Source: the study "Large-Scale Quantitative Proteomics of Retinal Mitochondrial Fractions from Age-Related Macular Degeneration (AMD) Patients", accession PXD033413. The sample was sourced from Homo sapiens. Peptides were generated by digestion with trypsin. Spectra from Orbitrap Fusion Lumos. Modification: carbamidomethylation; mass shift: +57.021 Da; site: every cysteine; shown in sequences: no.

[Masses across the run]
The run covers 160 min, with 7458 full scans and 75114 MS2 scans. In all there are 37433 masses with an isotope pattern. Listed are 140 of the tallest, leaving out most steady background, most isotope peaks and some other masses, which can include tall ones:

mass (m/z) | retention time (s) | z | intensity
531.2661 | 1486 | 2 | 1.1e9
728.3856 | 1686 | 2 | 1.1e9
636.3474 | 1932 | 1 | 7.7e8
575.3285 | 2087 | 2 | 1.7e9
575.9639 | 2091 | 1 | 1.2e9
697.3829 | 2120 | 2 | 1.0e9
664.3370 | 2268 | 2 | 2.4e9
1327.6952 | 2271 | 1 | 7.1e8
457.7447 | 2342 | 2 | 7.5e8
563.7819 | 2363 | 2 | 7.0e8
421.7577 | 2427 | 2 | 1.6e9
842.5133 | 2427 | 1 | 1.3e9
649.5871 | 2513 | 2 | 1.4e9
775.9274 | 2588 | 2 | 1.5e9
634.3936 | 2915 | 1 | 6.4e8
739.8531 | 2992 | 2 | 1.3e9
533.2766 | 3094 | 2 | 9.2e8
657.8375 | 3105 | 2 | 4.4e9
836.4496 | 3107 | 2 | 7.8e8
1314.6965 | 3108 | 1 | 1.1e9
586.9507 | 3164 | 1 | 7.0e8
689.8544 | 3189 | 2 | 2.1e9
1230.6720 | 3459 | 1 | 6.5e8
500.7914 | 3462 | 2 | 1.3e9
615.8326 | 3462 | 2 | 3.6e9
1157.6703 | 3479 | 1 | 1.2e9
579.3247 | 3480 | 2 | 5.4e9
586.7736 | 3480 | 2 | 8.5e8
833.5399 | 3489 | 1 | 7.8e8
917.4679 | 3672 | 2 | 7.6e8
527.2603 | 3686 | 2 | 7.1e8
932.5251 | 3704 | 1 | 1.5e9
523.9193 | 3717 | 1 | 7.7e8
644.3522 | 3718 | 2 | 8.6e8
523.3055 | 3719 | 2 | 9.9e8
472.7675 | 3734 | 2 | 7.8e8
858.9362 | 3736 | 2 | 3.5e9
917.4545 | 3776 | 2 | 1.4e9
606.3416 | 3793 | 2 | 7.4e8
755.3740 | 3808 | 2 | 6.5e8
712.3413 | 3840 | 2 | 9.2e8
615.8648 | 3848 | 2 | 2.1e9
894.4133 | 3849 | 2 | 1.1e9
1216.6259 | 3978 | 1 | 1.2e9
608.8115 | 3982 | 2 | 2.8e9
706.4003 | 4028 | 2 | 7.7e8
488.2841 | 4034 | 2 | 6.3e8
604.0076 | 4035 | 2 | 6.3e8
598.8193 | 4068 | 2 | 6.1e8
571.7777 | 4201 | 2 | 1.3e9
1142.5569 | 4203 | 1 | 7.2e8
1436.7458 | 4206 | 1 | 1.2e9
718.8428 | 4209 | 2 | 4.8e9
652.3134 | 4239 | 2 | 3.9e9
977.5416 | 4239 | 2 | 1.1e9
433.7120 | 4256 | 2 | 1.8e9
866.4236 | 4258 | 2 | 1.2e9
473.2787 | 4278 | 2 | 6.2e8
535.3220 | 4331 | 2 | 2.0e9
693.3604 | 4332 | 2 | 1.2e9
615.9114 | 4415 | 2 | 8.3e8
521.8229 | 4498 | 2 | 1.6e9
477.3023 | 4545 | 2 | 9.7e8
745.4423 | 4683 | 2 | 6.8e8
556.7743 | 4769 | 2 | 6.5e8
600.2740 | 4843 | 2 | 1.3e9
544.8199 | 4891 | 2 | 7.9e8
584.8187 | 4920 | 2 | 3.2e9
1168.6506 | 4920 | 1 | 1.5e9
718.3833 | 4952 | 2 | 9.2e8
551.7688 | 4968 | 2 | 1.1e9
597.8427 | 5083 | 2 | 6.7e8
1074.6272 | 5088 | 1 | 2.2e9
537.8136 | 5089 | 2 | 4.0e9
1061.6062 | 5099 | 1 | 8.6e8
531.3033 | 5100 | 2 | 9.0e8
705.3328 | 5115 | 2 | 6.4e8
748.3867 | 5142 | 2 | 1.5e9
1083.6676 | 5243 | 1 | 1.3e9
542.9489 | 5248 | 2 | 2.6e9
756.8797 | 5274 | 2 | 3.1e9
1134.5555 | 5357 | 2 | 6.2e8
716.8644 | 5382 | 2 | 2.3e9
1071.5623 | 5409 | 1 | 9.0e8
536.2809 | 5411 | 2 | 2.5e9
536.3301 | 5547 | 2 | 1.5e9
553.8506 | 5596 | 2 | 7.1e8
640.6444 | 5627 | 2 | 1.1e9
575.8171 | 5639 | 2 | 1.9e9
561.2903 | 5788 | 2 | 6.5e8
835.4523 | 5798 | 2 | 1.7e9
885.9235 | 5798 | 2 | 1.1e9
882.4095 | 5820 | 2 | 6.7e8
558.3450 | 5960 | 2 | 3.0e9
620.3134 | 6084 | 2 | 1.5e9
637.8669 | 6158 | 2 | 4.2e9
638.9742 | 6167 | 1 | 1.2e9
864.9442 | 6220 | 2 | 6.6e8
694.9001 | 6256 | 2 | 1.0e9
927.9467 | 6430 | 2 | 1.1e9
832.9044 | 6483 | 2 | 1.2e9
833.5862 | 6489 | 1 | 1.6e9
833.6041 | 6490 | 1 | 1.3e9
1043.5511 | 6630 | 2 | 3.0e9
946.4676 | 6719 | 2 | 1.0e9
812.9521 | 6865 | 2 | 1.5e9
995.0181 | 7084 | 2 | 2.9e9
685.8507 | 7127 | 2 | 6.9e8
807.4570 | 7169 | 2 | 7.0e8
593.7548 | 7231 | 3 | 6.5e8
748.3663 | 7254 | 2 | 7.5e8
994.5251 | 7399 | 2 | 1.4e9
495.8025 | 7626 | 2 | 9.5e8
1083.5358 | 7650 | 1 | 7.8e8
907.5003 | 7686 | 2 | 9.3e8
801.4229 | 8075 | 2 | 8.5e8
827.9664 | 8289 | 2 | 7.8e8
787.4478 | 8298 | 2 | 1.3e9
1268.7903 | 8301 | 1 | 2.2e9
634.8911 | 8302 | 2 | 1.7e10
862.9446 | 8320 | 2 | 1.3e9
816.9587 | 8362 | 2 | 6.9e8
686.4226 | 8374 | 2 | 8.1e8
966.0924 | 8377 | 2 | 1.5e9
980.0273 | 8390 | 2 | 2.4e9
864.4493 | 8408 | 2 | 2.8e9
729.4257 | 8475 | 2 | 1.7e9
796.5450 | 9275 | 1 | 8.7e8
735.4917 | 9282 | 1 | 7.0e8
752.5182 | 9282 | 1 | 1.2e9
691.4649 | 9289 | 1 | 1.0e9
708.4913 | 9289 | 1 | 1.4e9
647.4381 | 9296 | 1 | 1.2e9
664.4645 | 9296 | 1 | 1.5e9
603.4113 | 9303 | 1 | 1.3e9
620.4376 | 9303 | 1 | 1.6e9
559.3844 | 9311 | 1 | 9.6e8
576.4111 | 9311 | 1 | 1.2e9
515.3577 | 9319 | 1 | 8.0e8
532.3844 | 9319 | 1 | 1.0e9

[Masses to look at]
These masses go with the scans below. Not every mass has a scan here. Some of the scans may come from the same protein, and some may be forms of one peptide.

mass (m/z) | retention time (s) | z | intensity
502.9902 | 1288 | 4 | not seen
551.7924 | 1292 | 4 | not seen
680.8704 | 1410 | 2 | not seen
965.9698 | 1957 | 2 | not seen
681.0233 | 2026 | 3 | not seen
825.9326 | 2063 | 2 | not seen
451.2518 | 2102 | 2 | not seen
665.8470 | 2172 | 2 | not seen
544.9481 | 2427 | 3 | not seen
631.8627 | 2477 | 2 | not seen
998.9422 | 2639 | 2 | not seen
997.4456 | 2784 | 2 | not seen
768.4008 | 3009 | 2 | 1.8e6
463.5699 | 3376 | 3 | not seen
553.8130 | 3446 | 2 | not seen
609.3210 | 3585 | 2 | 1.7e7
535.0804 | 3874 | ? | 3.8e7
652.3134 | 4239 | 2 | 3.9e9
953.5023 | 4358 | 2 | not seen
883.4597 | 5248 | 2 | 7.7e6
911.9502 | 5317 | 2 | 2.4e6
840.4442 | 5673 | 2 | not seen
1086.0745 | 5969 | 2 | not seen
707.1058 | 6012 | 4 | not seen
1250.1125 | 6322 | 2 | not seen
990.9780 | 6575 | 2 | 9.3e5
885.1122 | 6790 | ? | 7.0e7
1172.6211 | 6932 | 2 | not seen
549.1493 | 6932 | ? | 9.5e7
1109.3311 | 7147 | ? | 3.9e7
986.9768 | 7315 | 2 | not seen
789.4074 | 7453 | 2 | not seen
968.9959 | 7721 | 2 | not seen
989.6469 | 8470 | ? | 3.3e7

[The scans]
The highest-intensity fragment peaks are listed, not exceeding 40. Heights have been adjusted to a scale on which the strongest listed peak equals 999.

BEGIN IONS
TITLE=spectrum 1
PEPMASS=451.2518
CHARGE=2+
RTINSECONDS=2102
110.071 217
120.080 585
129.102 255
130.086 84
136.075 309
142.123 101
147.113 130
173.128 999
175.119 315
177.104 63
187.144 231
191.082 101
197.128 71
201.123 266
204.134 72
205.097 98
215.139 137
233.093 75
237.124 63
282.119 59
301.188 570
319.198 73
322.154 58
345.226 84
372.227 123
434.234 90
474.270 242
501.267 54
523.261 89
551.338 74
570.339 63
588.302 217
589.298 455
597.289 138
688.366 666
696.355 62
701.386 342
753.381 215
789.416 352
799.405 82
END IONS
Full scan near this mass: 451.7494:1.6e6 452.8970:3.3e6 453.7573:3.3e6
Possible sequences:
* SILSEAPGK (confidence 99%)
From: Mitochondrial ubiquitin ligase activator of NFKB 1 (MUL1, Q969V5)
Explained peaks: y1-18 at 129.10, y1-17 at 130.09, y1 at 147.11, a2 at 173.13, b2 at 201.12, y2 at 204.13, y3 at 301.19, y4 at 372.23, y5 at 501.27, y6 at 588.30, y7 at 701.39
Probable second peptide in the scan: LTVDEAVR, 2+, precursor 451.75. Ions: y1 at 175.12, b2 at 215.14, y3 at 345.23, y4 at 474.27, y5 at 589.30, y6 at 688.37, y7 at 789.42

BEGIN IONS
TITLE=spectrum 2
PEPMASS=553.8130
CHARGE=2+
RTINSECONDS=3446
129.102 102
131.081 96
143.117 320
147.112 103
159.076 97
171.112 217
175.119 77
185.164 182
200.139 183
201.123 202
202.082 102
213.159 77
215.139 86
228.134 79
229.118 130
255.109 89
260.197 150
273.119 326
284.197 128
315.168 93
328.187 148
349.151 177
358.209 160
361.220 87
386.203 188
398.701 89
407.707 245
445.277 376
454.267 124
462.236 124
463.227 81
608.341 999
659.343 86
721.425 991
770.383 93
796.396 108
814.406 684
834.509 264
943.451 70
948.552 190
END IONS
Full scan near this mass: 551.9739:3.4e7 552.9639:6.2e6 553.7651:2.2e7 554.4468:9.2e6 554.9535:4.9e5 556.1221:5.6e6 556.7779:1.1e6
Possible sequences:
* ASNLLYGQLK (confidence 99%)
From: DnaJ homolog subfamily C member 10 (DNAJC10, Q8IXB1)
Explained peaks: y1-18 at 129.10, a2 at 131.08, y1 at 147.11, b2 at 159.08, int. NL-28 at 200.14, int. SN at 202.08, int. NL at 228.13, b3-18 at 255.11, y2 at 260.20, b3 at 273.12, int. SNL at 315.17, int. YGQ at 349.15, a4 at 358.21, y6^2 at 361.22, b4 at 386.20, y4 at 445.28, int. LYGQ at 462.24, y5 at 608.34, y6 at 721.43, y7 at 834.51, y8 at 948.55

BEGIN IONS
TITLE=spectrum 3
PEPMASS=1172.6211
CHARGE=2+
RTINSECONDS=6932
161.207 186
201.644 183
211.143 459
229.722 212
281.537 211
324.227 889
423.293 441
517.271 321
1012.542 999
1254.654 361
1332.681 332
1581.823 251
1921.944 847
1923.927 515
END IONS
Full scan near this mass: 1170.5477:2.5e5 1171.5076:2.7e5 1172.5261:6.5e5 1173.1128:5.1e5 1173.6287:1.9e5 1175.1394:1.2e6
Possible sequences:
* PLLVPDEGPTALEPPTSIPSASR (confidence 90%)
From: Sickle tail protein homolog (KIAA1217, Q5T5P2)
Explained peaks: b2 at 211.14, b3 at 324.23, b4 at 423.29, y5 at 517.27, y10 at 1012.54, y12 at 1254.65, b13 at 1332.68, y19 at 1921.94

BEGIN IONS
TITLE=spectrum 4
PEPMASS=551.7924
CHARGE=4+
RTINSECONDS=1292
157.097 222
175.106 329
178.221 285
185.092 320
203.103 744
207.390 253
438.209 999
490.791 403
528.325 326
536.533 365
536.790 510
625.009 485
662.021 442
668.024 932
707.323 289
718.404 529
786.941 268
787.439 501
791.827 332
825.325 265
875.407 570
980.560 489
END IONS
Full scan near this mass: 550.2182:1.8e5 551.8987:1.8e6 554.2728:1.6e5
Possible sequences:
* TTETAQHAQGAKPQVQPQKR (confidence 90%)
From: Ferrochelatase, mitochondrial (FECH, P22830)
Explained peaks: a2 at 175.11, b2-18 at 185.09, b2 at 203.10, int. TAQH at 438.21, y8^2 at 490.79, y4 at 528.33, y17^3 at 625.01, y18^3 at 668.02, y13^2 at 718.40, y14^2 at 786.94, y14^2 M+1 at 787.44, y8 at 980.56

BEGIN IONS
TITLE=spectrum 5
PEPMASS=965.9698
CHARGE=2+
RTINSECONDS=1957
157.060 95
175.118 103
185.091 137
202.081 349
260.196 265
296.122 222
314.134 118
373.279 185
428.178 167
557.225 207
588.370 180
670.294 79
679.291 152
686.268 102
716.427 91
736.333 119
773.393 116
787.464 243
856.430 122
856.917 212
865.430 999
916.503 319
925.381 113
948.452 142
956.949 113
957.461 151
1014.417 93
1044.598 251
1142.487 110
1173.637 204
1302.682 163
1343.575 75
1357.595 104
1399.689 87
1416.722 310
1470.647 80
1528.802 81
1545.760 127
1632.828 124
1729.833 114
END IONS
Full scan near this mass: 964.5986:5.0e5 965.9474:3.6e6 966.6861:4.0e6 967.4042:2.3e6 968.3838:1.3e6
Possible sequences:
* SNPSENEEKEAQSQLIK (confidence 99%)
From: DnaJ homolog subfamily C member 3 (DNAJC3, Q13217)
Explained peaks: int. PS at 185.09, b2 at 202.08, y2 at 260.20, int. PSE-18 at 296.12, int. PSE at 314.13, y3 at 373.28, int. NPSE at 428.18, y5 at 588.37, y6 at 716.43, y13^2 at 773.39, y7 at 787.46, y15-18^2 at 856.43, y15-17^2 at 856.92, y15^2 at 865.43, y8 at 916.50, p-17^2 at 957.46, y9 at 1044.60, y10 at 1173.64, y11 at 1302.68, b12 at 1343.58, y12-17 at 1399.69, y12 at 1416.72, y13 at 1545.76, y15 at 1729.83

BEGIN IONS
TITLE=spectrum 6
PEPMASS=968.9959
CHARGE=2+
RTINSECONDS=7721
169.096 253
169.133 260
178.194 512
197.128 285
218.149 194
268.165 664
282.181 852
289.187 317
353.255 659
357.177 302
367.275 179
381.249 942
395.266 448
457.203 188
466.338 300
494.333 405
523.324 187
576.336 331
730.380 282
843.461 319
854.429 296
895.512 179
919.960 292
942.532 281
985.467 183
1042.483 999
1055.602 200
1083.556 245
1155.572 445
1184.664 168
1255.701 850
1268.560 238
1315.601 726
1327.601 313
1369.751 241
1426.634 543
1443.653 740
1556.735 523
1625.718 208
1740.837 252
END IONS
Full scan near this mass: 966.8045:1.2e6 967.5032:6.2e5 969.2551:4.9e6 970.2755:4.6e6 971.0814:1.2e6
Possible sequences:
* VPALIQCLGMYDSSLAAK (confidence 99%)
From: Peroxisomal acyl-coenzyme A oxidase 3 (ACOX3, O15254)
Explained peaks: int. PA at 169.10, a2 at 169.13, b2 at 197.13, y2 at 218.15, b3 at 268.17, int. PAL at 282.18, y3 at 289.19, a4 at 353.26, b4 at 381.25, int. PALI at 395.27, a5 at 466.34, b5 at 494.33, int. PALIQ at 523.32, y6 at 576.34, y8 at 854.43, b8 at 895.51, y9 at 985.47, y10 at 1042.48, b10 at 1083.56, y11 at 1155.57, y12 at 1315.60, y13-17 at 1426.63, y13 at 1443.65, y14 at 1556.74

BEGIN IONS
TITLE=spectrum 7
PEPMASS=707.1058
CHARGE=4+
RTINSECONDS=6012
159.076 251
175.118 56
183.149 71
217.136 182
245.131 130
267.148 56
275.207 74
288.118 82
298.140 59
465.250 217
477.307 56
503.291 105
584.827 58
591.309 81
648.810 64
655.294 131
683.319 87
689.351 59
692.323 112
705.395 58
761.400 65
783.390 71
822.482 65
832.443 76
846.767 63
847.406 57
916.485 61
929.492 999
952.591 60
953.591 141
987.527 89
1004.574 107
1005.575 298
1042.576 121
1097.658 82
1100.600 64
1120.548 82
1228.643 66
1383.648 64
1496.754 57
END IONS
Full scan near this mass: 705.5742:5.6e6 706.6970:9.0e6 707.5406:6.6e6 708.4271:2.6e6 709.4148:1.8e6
Possible sequences:
* SAEPLSKPWLEDDDSLLPAEIEDKK (confidence 90%)
From: Interphotoreceptor matrix proteoglycan 2 (IMPG2, Q9BZV3)
Explained peaks: b2 at 159.08, y2 at 275.21, b3 at 288.12, int. AEP at 298.14, y8^2 at 465.25, int. PAEIED at 655.29, y6 at 761.40, y7 at 832.44, y22^3 at 846.77, y8 at 929.49, y9 at 1042.58

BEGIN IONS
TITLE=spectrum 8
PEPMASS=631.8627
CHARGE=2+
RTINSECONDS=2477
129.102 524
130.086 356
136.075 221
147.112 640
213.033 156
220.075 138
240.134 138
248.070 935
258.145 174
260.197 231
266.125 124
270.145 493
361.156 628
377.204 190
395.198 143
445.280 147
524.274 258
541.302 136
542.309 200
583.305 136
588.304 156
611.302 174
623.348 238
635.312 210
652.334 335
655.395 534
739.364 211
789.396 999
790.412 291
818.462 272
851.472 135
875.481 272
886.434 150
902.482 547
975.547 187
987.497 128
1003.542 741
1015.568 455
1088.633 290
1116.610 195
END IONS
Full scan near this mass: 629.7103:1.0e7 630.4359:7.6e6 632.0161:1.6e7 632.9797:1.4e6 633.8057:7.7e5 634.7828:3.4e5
Against scan 2, the neutral mass is about 156.10 Da heavier. Shared peaks include scan 2's y1, y2 and y4. Shifted by that mass: that scan's b4 to 542.31 (b5 here).
Possible sequences:
* RASNLLYGQLK (confidence 99%)
From: DnaJ homolog subfamily C member 10 (DNAJC10, Q8IXB1)
Explained peaks: y1-18 at 129.10, y1-17 at 130.09, imm. Y at 136.08, y1 at 147.11, y2 at 260.20, y4 at 445.28, b5 at 542.31, p-17^2 at 623.35, b6 at 655.40, b7 at 818.46, b8 at 875.48, a9 at 975.55, b9 at 1003.54, y10-18 at 1088.63, b10 at 1116.61
Probable second peptide in the scan: SCLLHQFTEK, 2+, precursor 631.81. Ions: b2 at 248.07, b3 at 361.16, y3 at 377.20, y4 at 524.27, b5 at 611.30, y5 at 652.33, b6 at 739.36, y6 at 789.40, b7 at 886.43, y7 at 902.48, y8 at 1015.57

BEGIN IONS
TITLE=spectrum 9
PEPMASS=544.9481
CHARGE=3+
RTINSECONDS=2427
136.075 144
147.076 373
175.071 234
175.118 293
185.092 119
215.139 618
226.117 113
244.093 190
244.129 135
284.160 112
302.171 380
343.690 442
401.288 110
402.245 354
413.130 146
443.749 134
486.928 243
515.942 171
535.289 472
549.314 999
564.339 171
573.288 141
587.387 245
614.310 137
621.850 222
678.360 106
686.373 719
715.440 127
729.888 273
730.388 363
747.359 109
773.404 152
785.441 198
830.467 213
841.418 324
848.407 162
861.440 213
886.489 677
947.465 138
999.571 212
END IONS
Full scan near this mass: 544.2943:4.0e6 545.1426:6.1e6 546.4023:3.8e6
Possible sequences:
* SSSEDKITVHFINR (confidence 99%)
From: Adrenodoxin, mitochondrial (FDX1, P10109)
Explained peaks: a2 at 147.08, b2 at 175.07, y1 at 175.12, int. IT at 215.14, b3-18 at 244.09, int. DK at 244.13, y5^2 at 343.69, y3 at 402.25, y7^2 at 443.75, y12^3 at 486.93, y13^3 at 515.94, y4 at 549.31, y9^2 at 564.34, y10^2 at 621.85, y5 at 686.37, y12^2 at 729.89, y12^2 M+1 at 730.39, y13^2 at 773.40, y6 at 785.44, b8 at 848.41, y7 at 886.49, b9 at 947.47, y8 at 999.57

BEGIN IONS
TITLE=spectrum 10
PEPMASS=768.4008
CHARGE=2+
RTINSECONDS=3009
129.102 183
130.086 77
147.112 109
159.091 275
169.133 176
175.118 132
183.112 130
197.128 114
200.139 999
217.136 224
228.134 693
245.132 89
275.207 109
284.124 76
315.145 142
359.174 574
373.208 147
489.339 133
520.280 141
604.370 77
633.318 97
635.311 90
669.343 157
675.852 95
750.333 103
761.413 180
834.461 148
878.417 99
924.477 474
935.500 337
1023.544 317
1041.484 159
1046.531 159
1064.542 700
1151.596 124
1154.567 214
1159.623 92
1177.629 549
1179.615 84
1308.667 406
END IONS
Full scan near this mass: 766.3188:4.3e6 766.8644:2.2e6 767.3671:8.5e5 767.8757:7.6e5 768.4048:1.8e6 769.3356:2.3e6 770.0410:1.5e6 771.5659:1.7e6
Possible sequences:
* NLMIETTEDTIKK (confidence 99%)
From: RNA-binding protein 47 (RBM47, A0AV96)
Explained peaks: y1-18 at 129.10, y1-17 at 130.09, y1 at 147.11, a2 at 200.14, int. LM-28 at 217.14, b2 at 228.13, int. LM at 245.13, y2 at 275.21, b3 at 359.17, y4 at 489.34, y5 at 604.37, y7 at 834.46, y8 at 935.50, y9-18 at 1046.53, y9 at 1064.54, y10-18 at 1159.62, y10 at 1177.63, y11 at 1308.67
Probable second peptide in the scan: AEWQVYKEEISR, 2+, precursor 769.38. Ions: y1 at 175.12, y5 at 633.32, y6 at 761.41, y7 at 924.48, y8 at 1023.54, y9 at 1151.60

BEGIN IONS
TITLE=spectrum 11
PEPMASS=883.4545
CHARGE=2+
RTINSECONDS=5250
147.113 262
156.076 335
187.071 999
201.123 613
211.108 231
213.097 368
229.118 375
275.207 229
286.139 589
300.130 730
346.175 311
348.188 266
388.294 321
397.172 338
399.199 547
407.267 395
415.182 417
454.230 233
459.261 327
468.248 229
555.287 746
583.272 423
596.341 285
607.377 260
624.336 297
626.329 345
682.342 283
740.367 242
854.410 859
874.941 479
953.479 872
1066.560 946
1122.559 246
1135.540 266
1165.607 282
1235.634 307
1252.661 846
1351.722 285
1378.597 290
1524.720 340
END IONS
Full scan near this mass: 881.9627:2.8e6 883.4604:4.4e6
Possible sequences:
* KLCELEDFVEDLKK (confidence 90%)
From: Sickle tail protein homolog (KIAA1217, Q5T5P2)
Explained peaks: y1 at 147.11, y2 at 275.21, y3 at 388.29, b5-18 at 626.33, p-17^2 at 874.94, y9 at 1122.56, y10 at 1235.63, b11 at 1378.60, y12 at 1524.72

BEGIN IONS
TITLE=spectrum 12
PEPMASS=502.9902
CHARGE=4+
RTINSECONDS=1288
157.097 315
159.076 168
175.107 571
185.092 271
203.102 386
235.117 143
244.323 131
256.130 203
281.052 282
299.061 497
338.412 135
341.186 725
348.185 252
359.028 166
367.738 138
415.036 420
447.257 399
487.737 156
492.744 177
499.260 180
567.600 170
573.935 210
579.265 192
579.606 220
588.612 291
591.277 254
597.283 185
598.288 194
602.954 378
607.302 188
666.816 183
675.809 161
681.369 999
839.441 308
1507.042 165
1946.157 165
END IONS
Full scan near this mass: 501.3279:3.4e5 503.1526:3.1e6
Possible sequences:
* TTANRN(deam)HTDSAGTPHVSGGK (confidence 50%)
* TTAN(deam)RNHTDSAGTPHVSGGK (confidence 40%)
From: Sickle tail protein homolog (KIAA1217, Q5T5P2)
Explained peaks for the first candidate: int. SA at 159.08, a2 at 175.11, b2-18 at 185.09, b2 at 203.10, int. PH at 235.12, b3-18 at 256.13, y7^2 at 341.19, y4 at 348.19, y5 at 447.26, y11^2 at 499.26, y17^3 at 579.27, y13-18^2 at 598.29, y18^3 at 602.95, y13^2 at 607.30, y14-18^2 at 666.82, y7 at 681.37, y9 at 839.44

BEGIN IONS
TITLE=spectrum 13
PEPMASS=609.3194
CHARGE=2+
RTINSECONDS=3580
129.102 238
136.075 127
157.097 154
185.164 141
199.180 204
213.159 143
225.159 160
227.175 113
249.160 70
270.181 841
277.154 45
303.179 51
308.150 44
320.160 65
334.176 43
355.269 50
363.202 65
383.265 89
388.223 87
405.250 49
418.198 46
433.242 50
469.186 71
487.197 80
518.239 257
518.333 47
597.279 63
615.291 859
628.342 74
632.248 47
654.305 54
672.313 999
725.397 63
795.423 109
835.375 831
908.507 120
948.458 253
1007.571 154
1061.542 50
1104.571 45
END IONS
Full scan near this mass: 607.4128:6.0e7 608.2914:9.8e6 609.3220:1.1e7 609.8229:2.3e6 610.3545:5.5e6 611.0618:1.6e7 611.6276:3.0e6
Possible sequences:
* GVLLYGPPGCGK (confidence 99%)
From: Outer mitochondrial transmembrane helix translocase (ATAD1, Q8NBU5)
Explained peaks: a2 at 129.10, imm. Y at 136.08, b2 at 157.10, int. VL-28 at 185.16, int. LL-28 at 199.18, int. VL at 213.16, int. LL at 227.18, int. LY-28 at 249.16, b3 at 270.18, int. LY at 277.15, y6^2 at 308.15, int. LYG at 334.18, a4 at 355.27, b4 at 383.27, int. PPGCG at 469.19, y5 at 518.24, y6 at 615.29, y7 at 672.31, y8 at 835.38, y9 at 948.46, y10 at 1061.54

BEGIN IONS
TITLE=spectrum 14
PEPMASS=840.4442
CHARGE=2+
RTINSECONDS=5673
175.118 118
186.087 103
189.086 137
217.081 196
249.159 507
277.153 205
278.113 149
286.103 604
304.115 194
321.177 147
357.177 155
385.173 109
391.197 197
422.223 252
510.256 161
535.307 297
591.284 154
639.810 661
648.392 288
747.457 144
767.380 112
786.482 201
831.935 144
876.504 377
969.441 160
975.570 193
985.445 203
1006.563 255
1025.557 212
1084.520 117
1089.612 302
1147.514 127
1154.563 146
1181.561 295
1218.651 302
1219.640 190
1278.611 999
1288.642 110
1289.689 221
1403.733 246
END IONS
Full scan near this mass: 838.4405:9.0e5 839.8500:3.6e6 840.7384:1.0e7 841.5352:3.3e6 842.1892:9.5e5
Possible sequences:
* LYNAENVEVILTSSK (confidence 99%)
From: Cytochrome P450 4V2 (CYP4V2, Q6ZWL3)
Explained peaks: int. NA at 186.09, int. TS at 189.09, a2 at 249.16, b2 at 277.15, int. YN at 278.11, y3 at 321.18, b3 at 391.20, y4 at 422.22, y5 at 535.31, y6 at 648.39, y7 at 747.46, p-17^2 at 831.94, y8 at 876.50, y9 at 975.57, y10 at 1089.61, y11 at 1218.65, y12 at 1289.69, y13 at 1403.73

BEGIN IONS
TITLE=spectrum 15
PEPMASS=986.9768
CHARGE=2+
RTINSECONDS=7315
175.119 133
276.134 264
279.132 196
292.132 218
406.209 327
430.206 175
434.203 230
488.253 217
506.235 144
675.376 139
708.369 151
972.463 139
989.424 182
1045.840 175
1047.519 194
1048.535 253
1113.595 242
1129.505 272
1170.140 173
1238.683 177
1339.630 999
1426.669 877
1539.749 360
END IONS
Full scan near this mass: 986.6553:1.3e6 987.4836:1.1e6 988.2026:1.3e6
Possible sequences:
* AASGFISPLSAECMLQYK (confidence 60%)
From: Protein phosphatase 1 regulatory subunit 21 (PPP1R21, Q6ZMI0), if the peptide is right
Explained peaks: a5 at 406.21, b5 at 434.20, y9 at 1129.51, y11 at 1339.63, y12 at 1426.67, y13 at 1539.75

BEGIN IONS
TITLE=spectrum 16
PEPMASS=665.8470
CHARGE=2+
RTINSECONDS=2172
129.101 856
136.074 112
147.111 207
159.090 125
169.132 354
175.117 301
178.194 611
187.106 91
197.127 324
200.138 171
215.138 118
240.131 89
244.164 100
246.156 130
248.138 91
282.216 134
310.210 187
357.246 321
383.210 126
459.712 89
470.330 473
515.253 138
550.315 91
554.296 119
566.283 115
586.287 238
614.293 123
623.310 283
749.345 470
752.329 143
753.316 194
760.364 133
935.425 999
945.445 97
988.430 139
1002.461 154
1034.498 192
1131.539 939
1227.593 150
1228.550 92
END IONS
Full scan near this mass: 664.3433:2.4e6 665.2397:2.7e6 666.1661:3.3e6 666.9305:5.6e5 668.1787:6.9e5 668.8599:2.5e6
Possible sequences:
* AKPVWYAGRDPA (confidence 99%)
From: 2-oxoglutarate dehydrogenase complex component E1 (OGDH, Q02218)
Explained peaks: imm. Y at 136.07, imm. W at 159.09, y2 at 187.11, b2 at 200.14, y8-17^2 at 459.71, y5 at 515.25, y10^2 at 566.28, y6 at 586.29, y7 at 749.35, y8 at 935.43, y9 at 1034.50, y10 at 1131.54

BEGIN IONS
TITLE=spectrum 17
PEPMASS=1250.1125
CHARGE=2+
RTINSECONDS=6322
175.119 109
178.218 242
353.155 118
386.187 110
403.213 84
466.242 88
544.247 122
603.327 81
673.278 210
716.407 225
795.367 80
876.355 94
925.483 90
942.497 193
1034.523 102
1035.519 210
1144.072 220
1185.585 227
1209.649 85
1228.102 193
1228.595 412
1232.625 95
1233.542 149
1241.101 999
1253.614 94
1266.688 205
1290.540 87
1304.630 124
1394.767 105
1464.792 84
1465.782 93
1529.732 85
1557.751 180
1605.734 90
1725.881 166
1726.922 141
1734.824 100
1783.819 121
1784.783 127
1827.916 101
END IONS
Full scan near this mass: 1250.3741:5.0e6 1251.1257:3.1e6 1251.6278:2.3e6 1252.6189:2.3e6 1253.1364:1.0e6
Possible sequences:
* EREEETPAYQGPGIPELLSPMR (confidence 99%)
From: Protein OS-9 (OS9, Q13438)
Explained peaks: y1 at 175.12, y3-17 at 386.19, y3 at 403.21, b4 at 544.25, y5 at 603.33, b5 at 673.28, y6 at 716.41, y8-17 at 925.48, y8 at 942.50, y19-17^2 at 1034.52, y21^2 at 1185.59, y11 at 1209.65, b10 at 1233.54, p-18^2 at 1241.10, y12 at 1266.69, b11 at 1290.54, y13 at 1394.77, y16 at 1725.88, b16 at 1783.82

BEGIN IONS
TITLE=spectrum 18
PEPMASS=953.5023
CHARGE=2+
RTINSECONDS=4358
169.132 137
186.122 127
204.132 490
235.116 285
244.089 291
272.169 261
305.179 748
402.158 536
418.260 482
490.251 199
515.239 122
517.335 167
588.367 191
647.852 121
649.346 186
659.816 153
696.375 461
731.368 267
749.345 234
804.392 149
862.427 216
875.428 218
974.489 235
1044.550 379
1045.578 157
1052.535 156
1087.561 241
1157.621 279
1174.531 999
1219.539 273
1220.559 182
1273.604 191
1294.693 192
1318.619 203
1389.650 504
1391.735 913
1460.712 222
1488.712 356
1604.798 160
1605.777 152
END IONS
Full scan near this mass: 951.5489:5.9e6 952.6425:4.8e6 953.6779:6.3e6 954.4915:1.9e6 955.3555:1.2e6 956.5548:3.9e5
Possible sequences:
* SAQDLPHIENGGVAVLTGK (confidence 99%)
From: Apoptosis-inducing factor 1, mitochondrial (AIFM1, O95831)
Explained peaks: y2-18 at 186.12, y2 at 204.13, int. PH at 235.12, int. QD at 244.09, y3 at 305.18, b4 at 402.16, y4 at 418.26, b5 at 515.24, y5 at 517.34, y6 at 588.37, y13^2 at 647.85, b13^2 at 659.82, y14^2 at 696.38, b7 at 749.35, b8 at 862.43, y11 at 1044.55, y12 at 1157.62, b12 at 1219.54, y13 at 1294.69, b13 at 1318.62, b14 at 1389.65, y14 at 1391.74, b15 at 1488.71

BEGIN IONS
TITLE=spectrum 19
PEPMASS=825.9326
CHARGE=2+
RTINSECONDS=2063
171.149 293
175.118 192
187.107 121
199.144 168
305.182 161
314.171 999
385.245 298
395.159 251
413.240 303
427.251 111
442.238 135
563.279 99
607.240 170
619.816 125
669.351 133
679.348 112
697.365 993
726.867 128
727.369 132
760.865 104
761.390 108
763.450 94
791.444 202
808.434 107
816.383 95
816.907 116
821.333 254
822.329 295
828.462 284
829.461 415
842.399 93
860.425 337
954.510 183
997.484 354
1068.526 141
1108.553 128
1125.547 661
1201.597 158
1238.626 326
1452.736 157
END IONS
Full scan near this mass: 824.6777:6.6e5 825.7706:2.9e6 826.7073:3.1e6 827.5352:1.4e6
Possible sequences:
* VVDVIGAHYPGTHSAK (confidence 99%)
From: Galactocerebrosidase (GALC, P54803)
Explained peaks: a2 at 171.15, b2 at 199.14, y3 at 305.18, b3 at 314.17, a4 at 385.25, b4 at 413.24, y4 at 442.24, y11^2 at 563.28, y12^2 at 619.82, y13^2 at 669.35, y7-18 at 679.35, y7 at 697.37, y14^2 at 726.87, y14^2 M+1 at 727.37, a8 at 763.45, b8 at 791.44, y8 at 860.43, b9 at 954.51, y9 at 997.48, y10 at 1068.53, y11 at 1125.55, y12 at 1238.63, y14 at 1452.74

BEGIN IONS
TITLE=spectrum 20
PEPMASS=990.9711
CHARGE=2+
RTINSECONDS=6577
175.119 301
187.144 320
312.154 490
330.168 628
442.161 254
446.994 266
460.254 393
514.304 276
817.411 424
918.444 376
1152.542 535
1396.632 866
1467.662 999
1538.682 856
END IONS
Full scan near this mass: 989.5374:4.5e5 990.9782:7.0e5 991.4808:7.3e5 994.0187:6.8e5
Possible sequences:
* IDTIAADESFTELDLGDR (confidence 99%)
From: Ephrin type-A receptor 5 (EPHA5, P54756)
Explained peaks: y1 at 175.12, b3-18 at 312.15, b3 at 330.17, y4 at 460.25, y7 at 817.41, y8 at 918.44, y10 at 1152.54, y12 at 1396.63, y13 at 1467.66, y14 at 1538.68

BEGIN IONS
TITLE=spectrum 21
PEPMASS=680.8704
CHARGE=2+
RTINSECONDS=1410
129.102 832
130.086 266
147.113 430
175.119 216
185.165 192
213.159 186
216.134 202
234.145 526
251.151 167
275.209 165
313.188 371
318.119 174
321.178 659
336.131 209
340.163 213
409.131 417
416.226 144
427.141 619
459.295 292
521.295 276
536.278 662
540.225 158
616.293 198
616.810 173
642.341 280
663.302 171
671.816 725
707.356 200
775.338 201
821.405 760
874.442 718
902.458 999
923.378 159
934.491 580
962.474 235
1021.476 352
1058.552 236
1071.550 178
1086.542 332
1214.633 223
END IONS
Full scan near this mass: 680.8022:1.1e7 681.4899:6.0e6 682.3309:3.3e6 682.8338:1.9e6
Possible sequences:
* RPQPYPYPSKK (confidence 90%)
From: Thioredoxin-related transmembrane protein 1 (TMX1, Q9H3N1)
Explained peaks: y1-18 at 129.10, y1-17 at 130.09, y1 at 147.11, y2 at 275.21, int. PSK at 313.19, y4 at 459.30, b5 at 642.34, b7 at 902.46, a9 at 1058.55, b9 at 1086.54, b10 at 1214.63
Probable second peptide in the scan: ECHLNADTVSSK, 2+, precursor 680.81. Ions: y2 at 234.15, y3 at 321.18, b3 at 427.14, y5 at 521.30, b4 at 540.23, y7 at 707.36, y8 at 821.41, y9 at 934.49, y10 at 1071.55

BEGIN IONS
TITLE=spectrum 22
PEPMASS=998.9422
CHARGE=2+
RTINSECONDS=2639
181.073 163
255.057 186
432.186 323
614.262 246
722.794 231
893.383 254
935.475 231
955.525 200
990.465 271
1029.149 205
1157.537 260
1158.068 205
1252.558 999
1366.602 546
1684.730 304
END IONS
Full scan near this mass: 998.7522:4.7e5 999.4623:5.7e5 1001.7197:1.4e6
Possible sequences:
* AAGNPGYNPYVECQDSVR (confidence 60%)
From: Lipolysis-stimulated lipoprotein receptor (LSR, Q86X29), if the peptide is right
Explained peaks: int. NPGY at 432.19, b7-17 at 614.26, y7 at 893.38, y10 at 1252.56, y11 at 1366.60

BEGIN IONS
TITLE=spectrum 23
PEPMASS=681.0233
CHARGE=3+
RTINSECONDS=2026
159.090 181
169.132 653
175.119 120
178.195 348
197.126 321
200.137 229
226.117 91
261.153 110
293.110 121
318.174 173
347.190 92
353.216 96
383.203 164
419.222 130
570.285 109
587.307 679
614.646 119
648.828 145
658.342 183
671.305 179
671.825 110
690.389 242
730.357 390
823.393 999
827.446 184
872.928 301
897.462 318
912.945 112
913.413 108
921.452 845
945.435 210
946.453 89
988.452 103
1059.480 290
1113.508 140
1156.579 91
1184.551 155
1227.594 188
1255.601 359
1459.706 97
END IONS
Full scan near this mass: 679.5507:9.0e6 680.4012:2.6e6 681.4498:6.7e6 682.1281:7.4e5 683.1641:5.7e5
Compared with scan 16, this peptide measures about 710.37 Da heavier. The peaks in common include that scan's b2. Moved by the same mass, divided by the ion's charge: that scan's y2 to 897.46 (y10 here), y7 to 1459.71 (y15 here), y10^2 to 921.45 (y18^2 here).
Possible sequences:
* AKPVWYAGRDPAAAPATGNK (confidence 99%)
From: 2-oxoglutarate dehydrogenase complex component E1 (OGDH, Q02218)
Explained peaks: imm. W at 159.09, int. PV-28 at 169.13, int. PV at 197.13, b2 at 200.14, y2 at 261.15, y3 at 318.17, int. PVW at 383.20, y4 at 419.22, y6-17 at 570.29, y6 at 587.31, y14^2 at 648.83, y7 at 658.34, y15^2 at 730.36, y16^2 at 823.39, y17^2 at 872.93, y10 at 897.46, y18-17^2 at 912.95, y18^2 at 921.45, y15 at 1459.71

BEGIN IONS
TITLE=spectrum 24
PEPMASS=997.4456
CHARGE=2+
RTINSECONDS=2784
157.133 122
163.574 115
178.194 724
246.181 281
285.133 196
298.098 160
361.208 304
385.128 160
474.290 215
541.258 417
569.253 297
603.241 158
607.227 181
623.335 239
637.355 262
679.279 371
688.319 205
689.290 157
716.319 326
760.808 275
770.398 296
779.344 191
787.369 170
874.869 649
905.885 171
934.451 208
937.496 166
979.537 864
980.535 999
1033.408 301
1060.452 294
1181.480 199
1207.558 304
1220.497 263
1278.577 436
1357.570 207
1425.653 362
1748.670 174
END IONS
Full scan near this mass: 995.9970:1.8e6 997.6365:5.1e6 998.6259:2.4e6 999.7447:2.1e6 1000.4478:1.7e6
Possible sequences:
* AISCHFASADCHYIDVK (confidence 99%)
From: Phytanoyl-CoA dioxygenase, peroxisomal (PHYH, O14832)
Explained peaks: a2 at 157.13, y2 at 246.18, int. HF at 285.13, int. CH at 298.10, y3 at 361.21, int. SCH at 385.13, y4 at 474.29, a5 at 541.26, b5 at 569.25, y5 at 637.36, b12^2 at 679.28, b6 at 716.32, b13^2 at 760.81, b7 at 787.37, b15^2 at 874.87, y7 at 934.45, b10 at 1060.45, y10 at 1207.56, b11 at 1220.50, y11 at 1278.58, y12 at 1425.65

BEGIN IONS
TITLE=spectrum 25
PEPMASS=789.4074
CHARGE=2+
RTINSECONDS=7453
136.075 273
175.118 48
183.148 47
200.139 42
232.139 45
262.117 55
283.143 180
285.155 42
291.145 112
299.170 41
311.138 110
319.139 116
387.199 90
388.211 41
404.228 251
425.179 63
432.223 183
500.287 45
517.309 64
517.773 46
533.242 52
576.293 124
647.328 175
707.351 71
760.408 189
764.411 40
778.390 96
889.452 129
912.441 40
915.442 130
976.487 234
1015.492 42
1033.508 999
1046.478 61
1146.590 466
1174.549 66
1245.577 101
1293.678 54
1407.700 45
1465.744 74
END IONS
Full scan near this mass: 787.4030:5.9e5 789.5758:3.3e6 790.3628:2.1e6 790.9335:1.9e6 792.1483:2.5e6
Possible sequences:
* IGGGFLGSELACALGR (confidence 99%)
From: Apoptosis-inducing factor 1, mitochondrial (AIFM1, O95831)
Explained peaks: y1 at 175.12, a3 at 200.14, y2 at 232.14, int. GGF at 262.12, b4 at 285.16, int. GGGF at 319.14, a5 at 404.23, b5 at 432.22, y5 at 576.29, y6 at 647.33, y7 at 760.41, y8 at 889.45, y9 at 976.49, y10-18 at 1015.49, y10 at 1033.51, y11 at 1146.59, y14 at 1407.70

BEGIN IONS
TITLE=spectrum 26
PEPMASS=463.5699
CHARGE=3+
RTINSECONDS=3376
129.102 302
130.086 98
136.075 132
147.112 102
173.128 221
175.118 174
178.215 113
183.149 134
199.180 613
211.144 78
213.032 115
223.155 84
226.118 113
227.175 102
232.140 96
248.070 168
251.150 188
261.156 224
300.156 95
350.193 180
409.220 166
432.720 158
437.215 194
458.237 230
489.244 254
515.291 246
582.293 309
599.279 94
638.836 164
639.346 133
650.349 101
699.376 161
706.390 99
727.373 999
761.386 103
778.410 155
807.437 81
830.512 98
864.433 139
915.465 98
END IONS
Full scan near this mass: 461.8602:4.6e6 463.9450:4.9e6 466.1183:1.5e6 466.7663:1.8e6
Possible sequences:
* SCLLHQFIENK (confidence 99%)
From: Ras-related protein Rab-4B (RAB4B, P61018)
Explained peaks: y1-18 at 129.10, y1-17 at 130.09, y1 at 147.11, b2 at 248.07, y2 at 261.16, y7^2 at 458.24, y5 at 650.35, y6-17 at 761.39, y6 at 778.41, y7 at 915.47

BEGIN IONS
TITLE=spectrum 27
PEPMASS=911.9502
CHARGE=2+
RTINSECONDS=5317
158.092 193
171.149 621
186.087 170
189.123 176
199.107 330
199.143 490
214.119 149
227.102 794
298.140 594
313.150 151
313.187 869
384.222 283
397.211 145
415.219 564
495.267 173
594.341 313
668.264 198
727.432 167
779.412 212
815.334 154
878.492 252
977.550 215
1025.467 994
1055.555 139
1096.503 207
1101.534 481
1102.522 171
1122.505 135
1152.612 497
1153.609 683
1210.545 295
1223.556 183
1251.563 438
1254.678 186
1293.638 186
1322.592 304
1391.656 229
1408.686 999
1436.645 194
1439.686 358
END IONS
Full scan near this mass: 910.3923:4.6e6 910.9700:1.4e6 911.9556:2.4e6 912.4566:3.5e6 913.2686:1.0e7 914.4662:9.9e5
Possible sequences:
* VVNAPIFHVNSDDPEAV (confidence 99%)
From: 2-oxoglutarate dehydrogenase complex component E1 (OGDH, Q02218)
Explained peaks: a2 at 171.15, y2 at 189.12, b2 at 199.14, int. PEA at 298.14, b3 at 313.19, b4 at 384.22, y4-18 at 397.21, y4 at 415.22, int. PIFH at 495.27, int. PIFHV at 594.34, b8 at 878.49, b9 at 977.55, b12 at 1293.64, b13-17 at 1391.66, b13 at 1408.69, y13 at 1439.69

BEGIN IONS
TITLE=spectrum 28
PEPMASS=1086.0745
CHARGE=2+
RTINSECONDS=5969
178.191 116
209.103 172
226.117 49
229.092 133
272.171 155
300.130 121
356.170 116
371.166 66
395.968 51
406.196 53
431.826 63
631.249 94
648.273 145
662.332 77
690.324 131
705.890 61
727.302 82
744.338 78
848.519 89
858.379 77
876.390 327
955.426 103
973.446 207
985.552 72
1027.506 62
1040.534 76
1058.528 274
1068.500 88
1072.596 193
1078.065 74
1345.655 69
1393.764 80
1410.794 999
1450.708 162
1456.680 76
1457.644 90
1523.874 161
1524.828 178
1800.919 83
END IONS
Possible sequences:
* NNAANYLPQISHLLNHVPR (confidence 99%)
From: AarF domain-containing protein kinase 1 (ADCK1, Q86TW2)
Explained peaks: int. PQ at 226.12, b2 at 229.09, y2 at 272.17, b3 at 300.13, b4 at 371.17, b6-17 at 631.25, b6 at 648.27, b12^2 at 662.33, y12^2 at 705.89, b7-17 at 744.34, y7 at 848.52, y8 at 985.55, y9 at 1072.60, y12-17 at 1393.76, y12 at 1410.79, y13 at 1523.87, b16 at 1800.92

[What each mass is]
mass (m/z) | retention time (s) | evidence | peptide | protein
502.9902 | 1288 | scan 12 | TTANRN(deam)HTDSAGTPHVSGGK (uncertain) | KIAA1217
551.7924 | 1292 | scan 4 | TTETAQHAQGAKPQVQPQKR | FECH
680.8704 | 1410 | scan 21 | RPQPYPYPSKK | TMX1
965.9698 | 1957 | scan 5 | SNPSENEEKEAQSQLIK | DNAJC3
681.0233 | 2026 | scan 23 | AKPVWYAGRDPAAAPATGNK | OGDH
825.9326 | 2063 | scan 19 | VVDVIGAHYPGTHSAK | GALC
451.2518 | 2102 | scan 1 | SILSEAPGK | MUL1
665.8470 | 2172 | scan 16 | AKPVWYAGRDPA | OGDH
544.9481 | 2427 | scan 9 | SSSEDKITVHFINR | FDX1
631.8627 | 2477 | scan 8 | RASNLLYGQLK | DNAJC10
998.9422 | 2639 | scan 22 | AAGNPGYNPYVECQDSVR (uncertain) | LSR, if the peptide is right
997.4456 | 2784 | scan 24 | AISCHFASADCHYIDVK | PHYH
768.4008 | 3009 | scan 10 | NLMIETTEDTIKK | RBM47
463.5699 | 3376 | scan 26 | SCLLHQFIENK | RAB4B
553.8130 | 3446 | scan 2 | ASNLLYGQLK | DNAJC10
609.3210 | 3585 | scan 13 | GVLLYGPPGCGK | ATAD1
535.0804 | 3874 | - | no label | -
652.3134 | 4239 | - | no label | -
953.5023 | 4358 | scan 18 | SAQDLPHIENGGVAVLTGK | AIFM1
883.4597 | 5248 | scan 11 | KLCELEDFVEDLKK | KIAA1217
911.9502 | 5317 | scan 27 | VVNAPIFHVNSDDPEAV | OGDH
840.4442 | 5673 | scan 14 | LYNAENVEVILTSSK | CYP4V2
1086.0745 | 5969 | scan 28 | NNAANYLPQISHLLNHVPR | ADCK1
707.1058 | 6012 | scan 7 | SAEPLSKPWLEDDDSLLPAEIEDKK | IMPG2
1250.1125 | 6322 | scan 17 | EREEETPAYQGPGIPELLSPMR | OS9
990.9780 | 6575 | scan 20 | IDTIAADESFTELDLGDR | EPHA5
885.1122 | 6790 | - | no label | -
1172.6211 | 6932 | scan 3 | PLLVPDEGPTALEPPTSIPSASR | KIAA1217
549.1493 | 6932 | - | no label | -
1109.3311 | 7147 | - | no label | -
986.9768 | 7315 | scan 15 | AASGFISPLSAECMLQYK (uncertain) | PPP1R21, if the peptide is right
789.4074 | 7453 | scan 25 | IGGGFLGSELACALGR | AIFM1
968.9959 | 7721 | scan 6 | VPALIQCLGMYDSSLAAK | ACOX3
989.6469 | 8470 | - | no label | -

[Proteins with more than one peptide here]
- Scans 2 and 8: 2 peptides of DnaJ homolog subfamily C member 10 (DNAJC10, Q8IXB1). These scans cover residues 492-502 of its 793 residues.
- Scans 3, 11 and 12: 3 peptides of Sickle tail protein homolog (KIAA1217, Q5T5P2). These scans cover residues 601-620, 724-737 and 1714-1736 of its 1943 residues.
- Scans 16, 23 and 27: 3 peptides of 2-oxoglutarate dehydrogenase complex component E1 (OGDH, Q02218). These scans cover residues 467-483 and 980-999 of its 1023 residues.
- Scans 18 and 25: 2 peptides of Apoptosis-inducing factor 1, mitochondrial (AIFM1, O95831). These scans cover residues 213-231 and 306-321 of its 613 residues.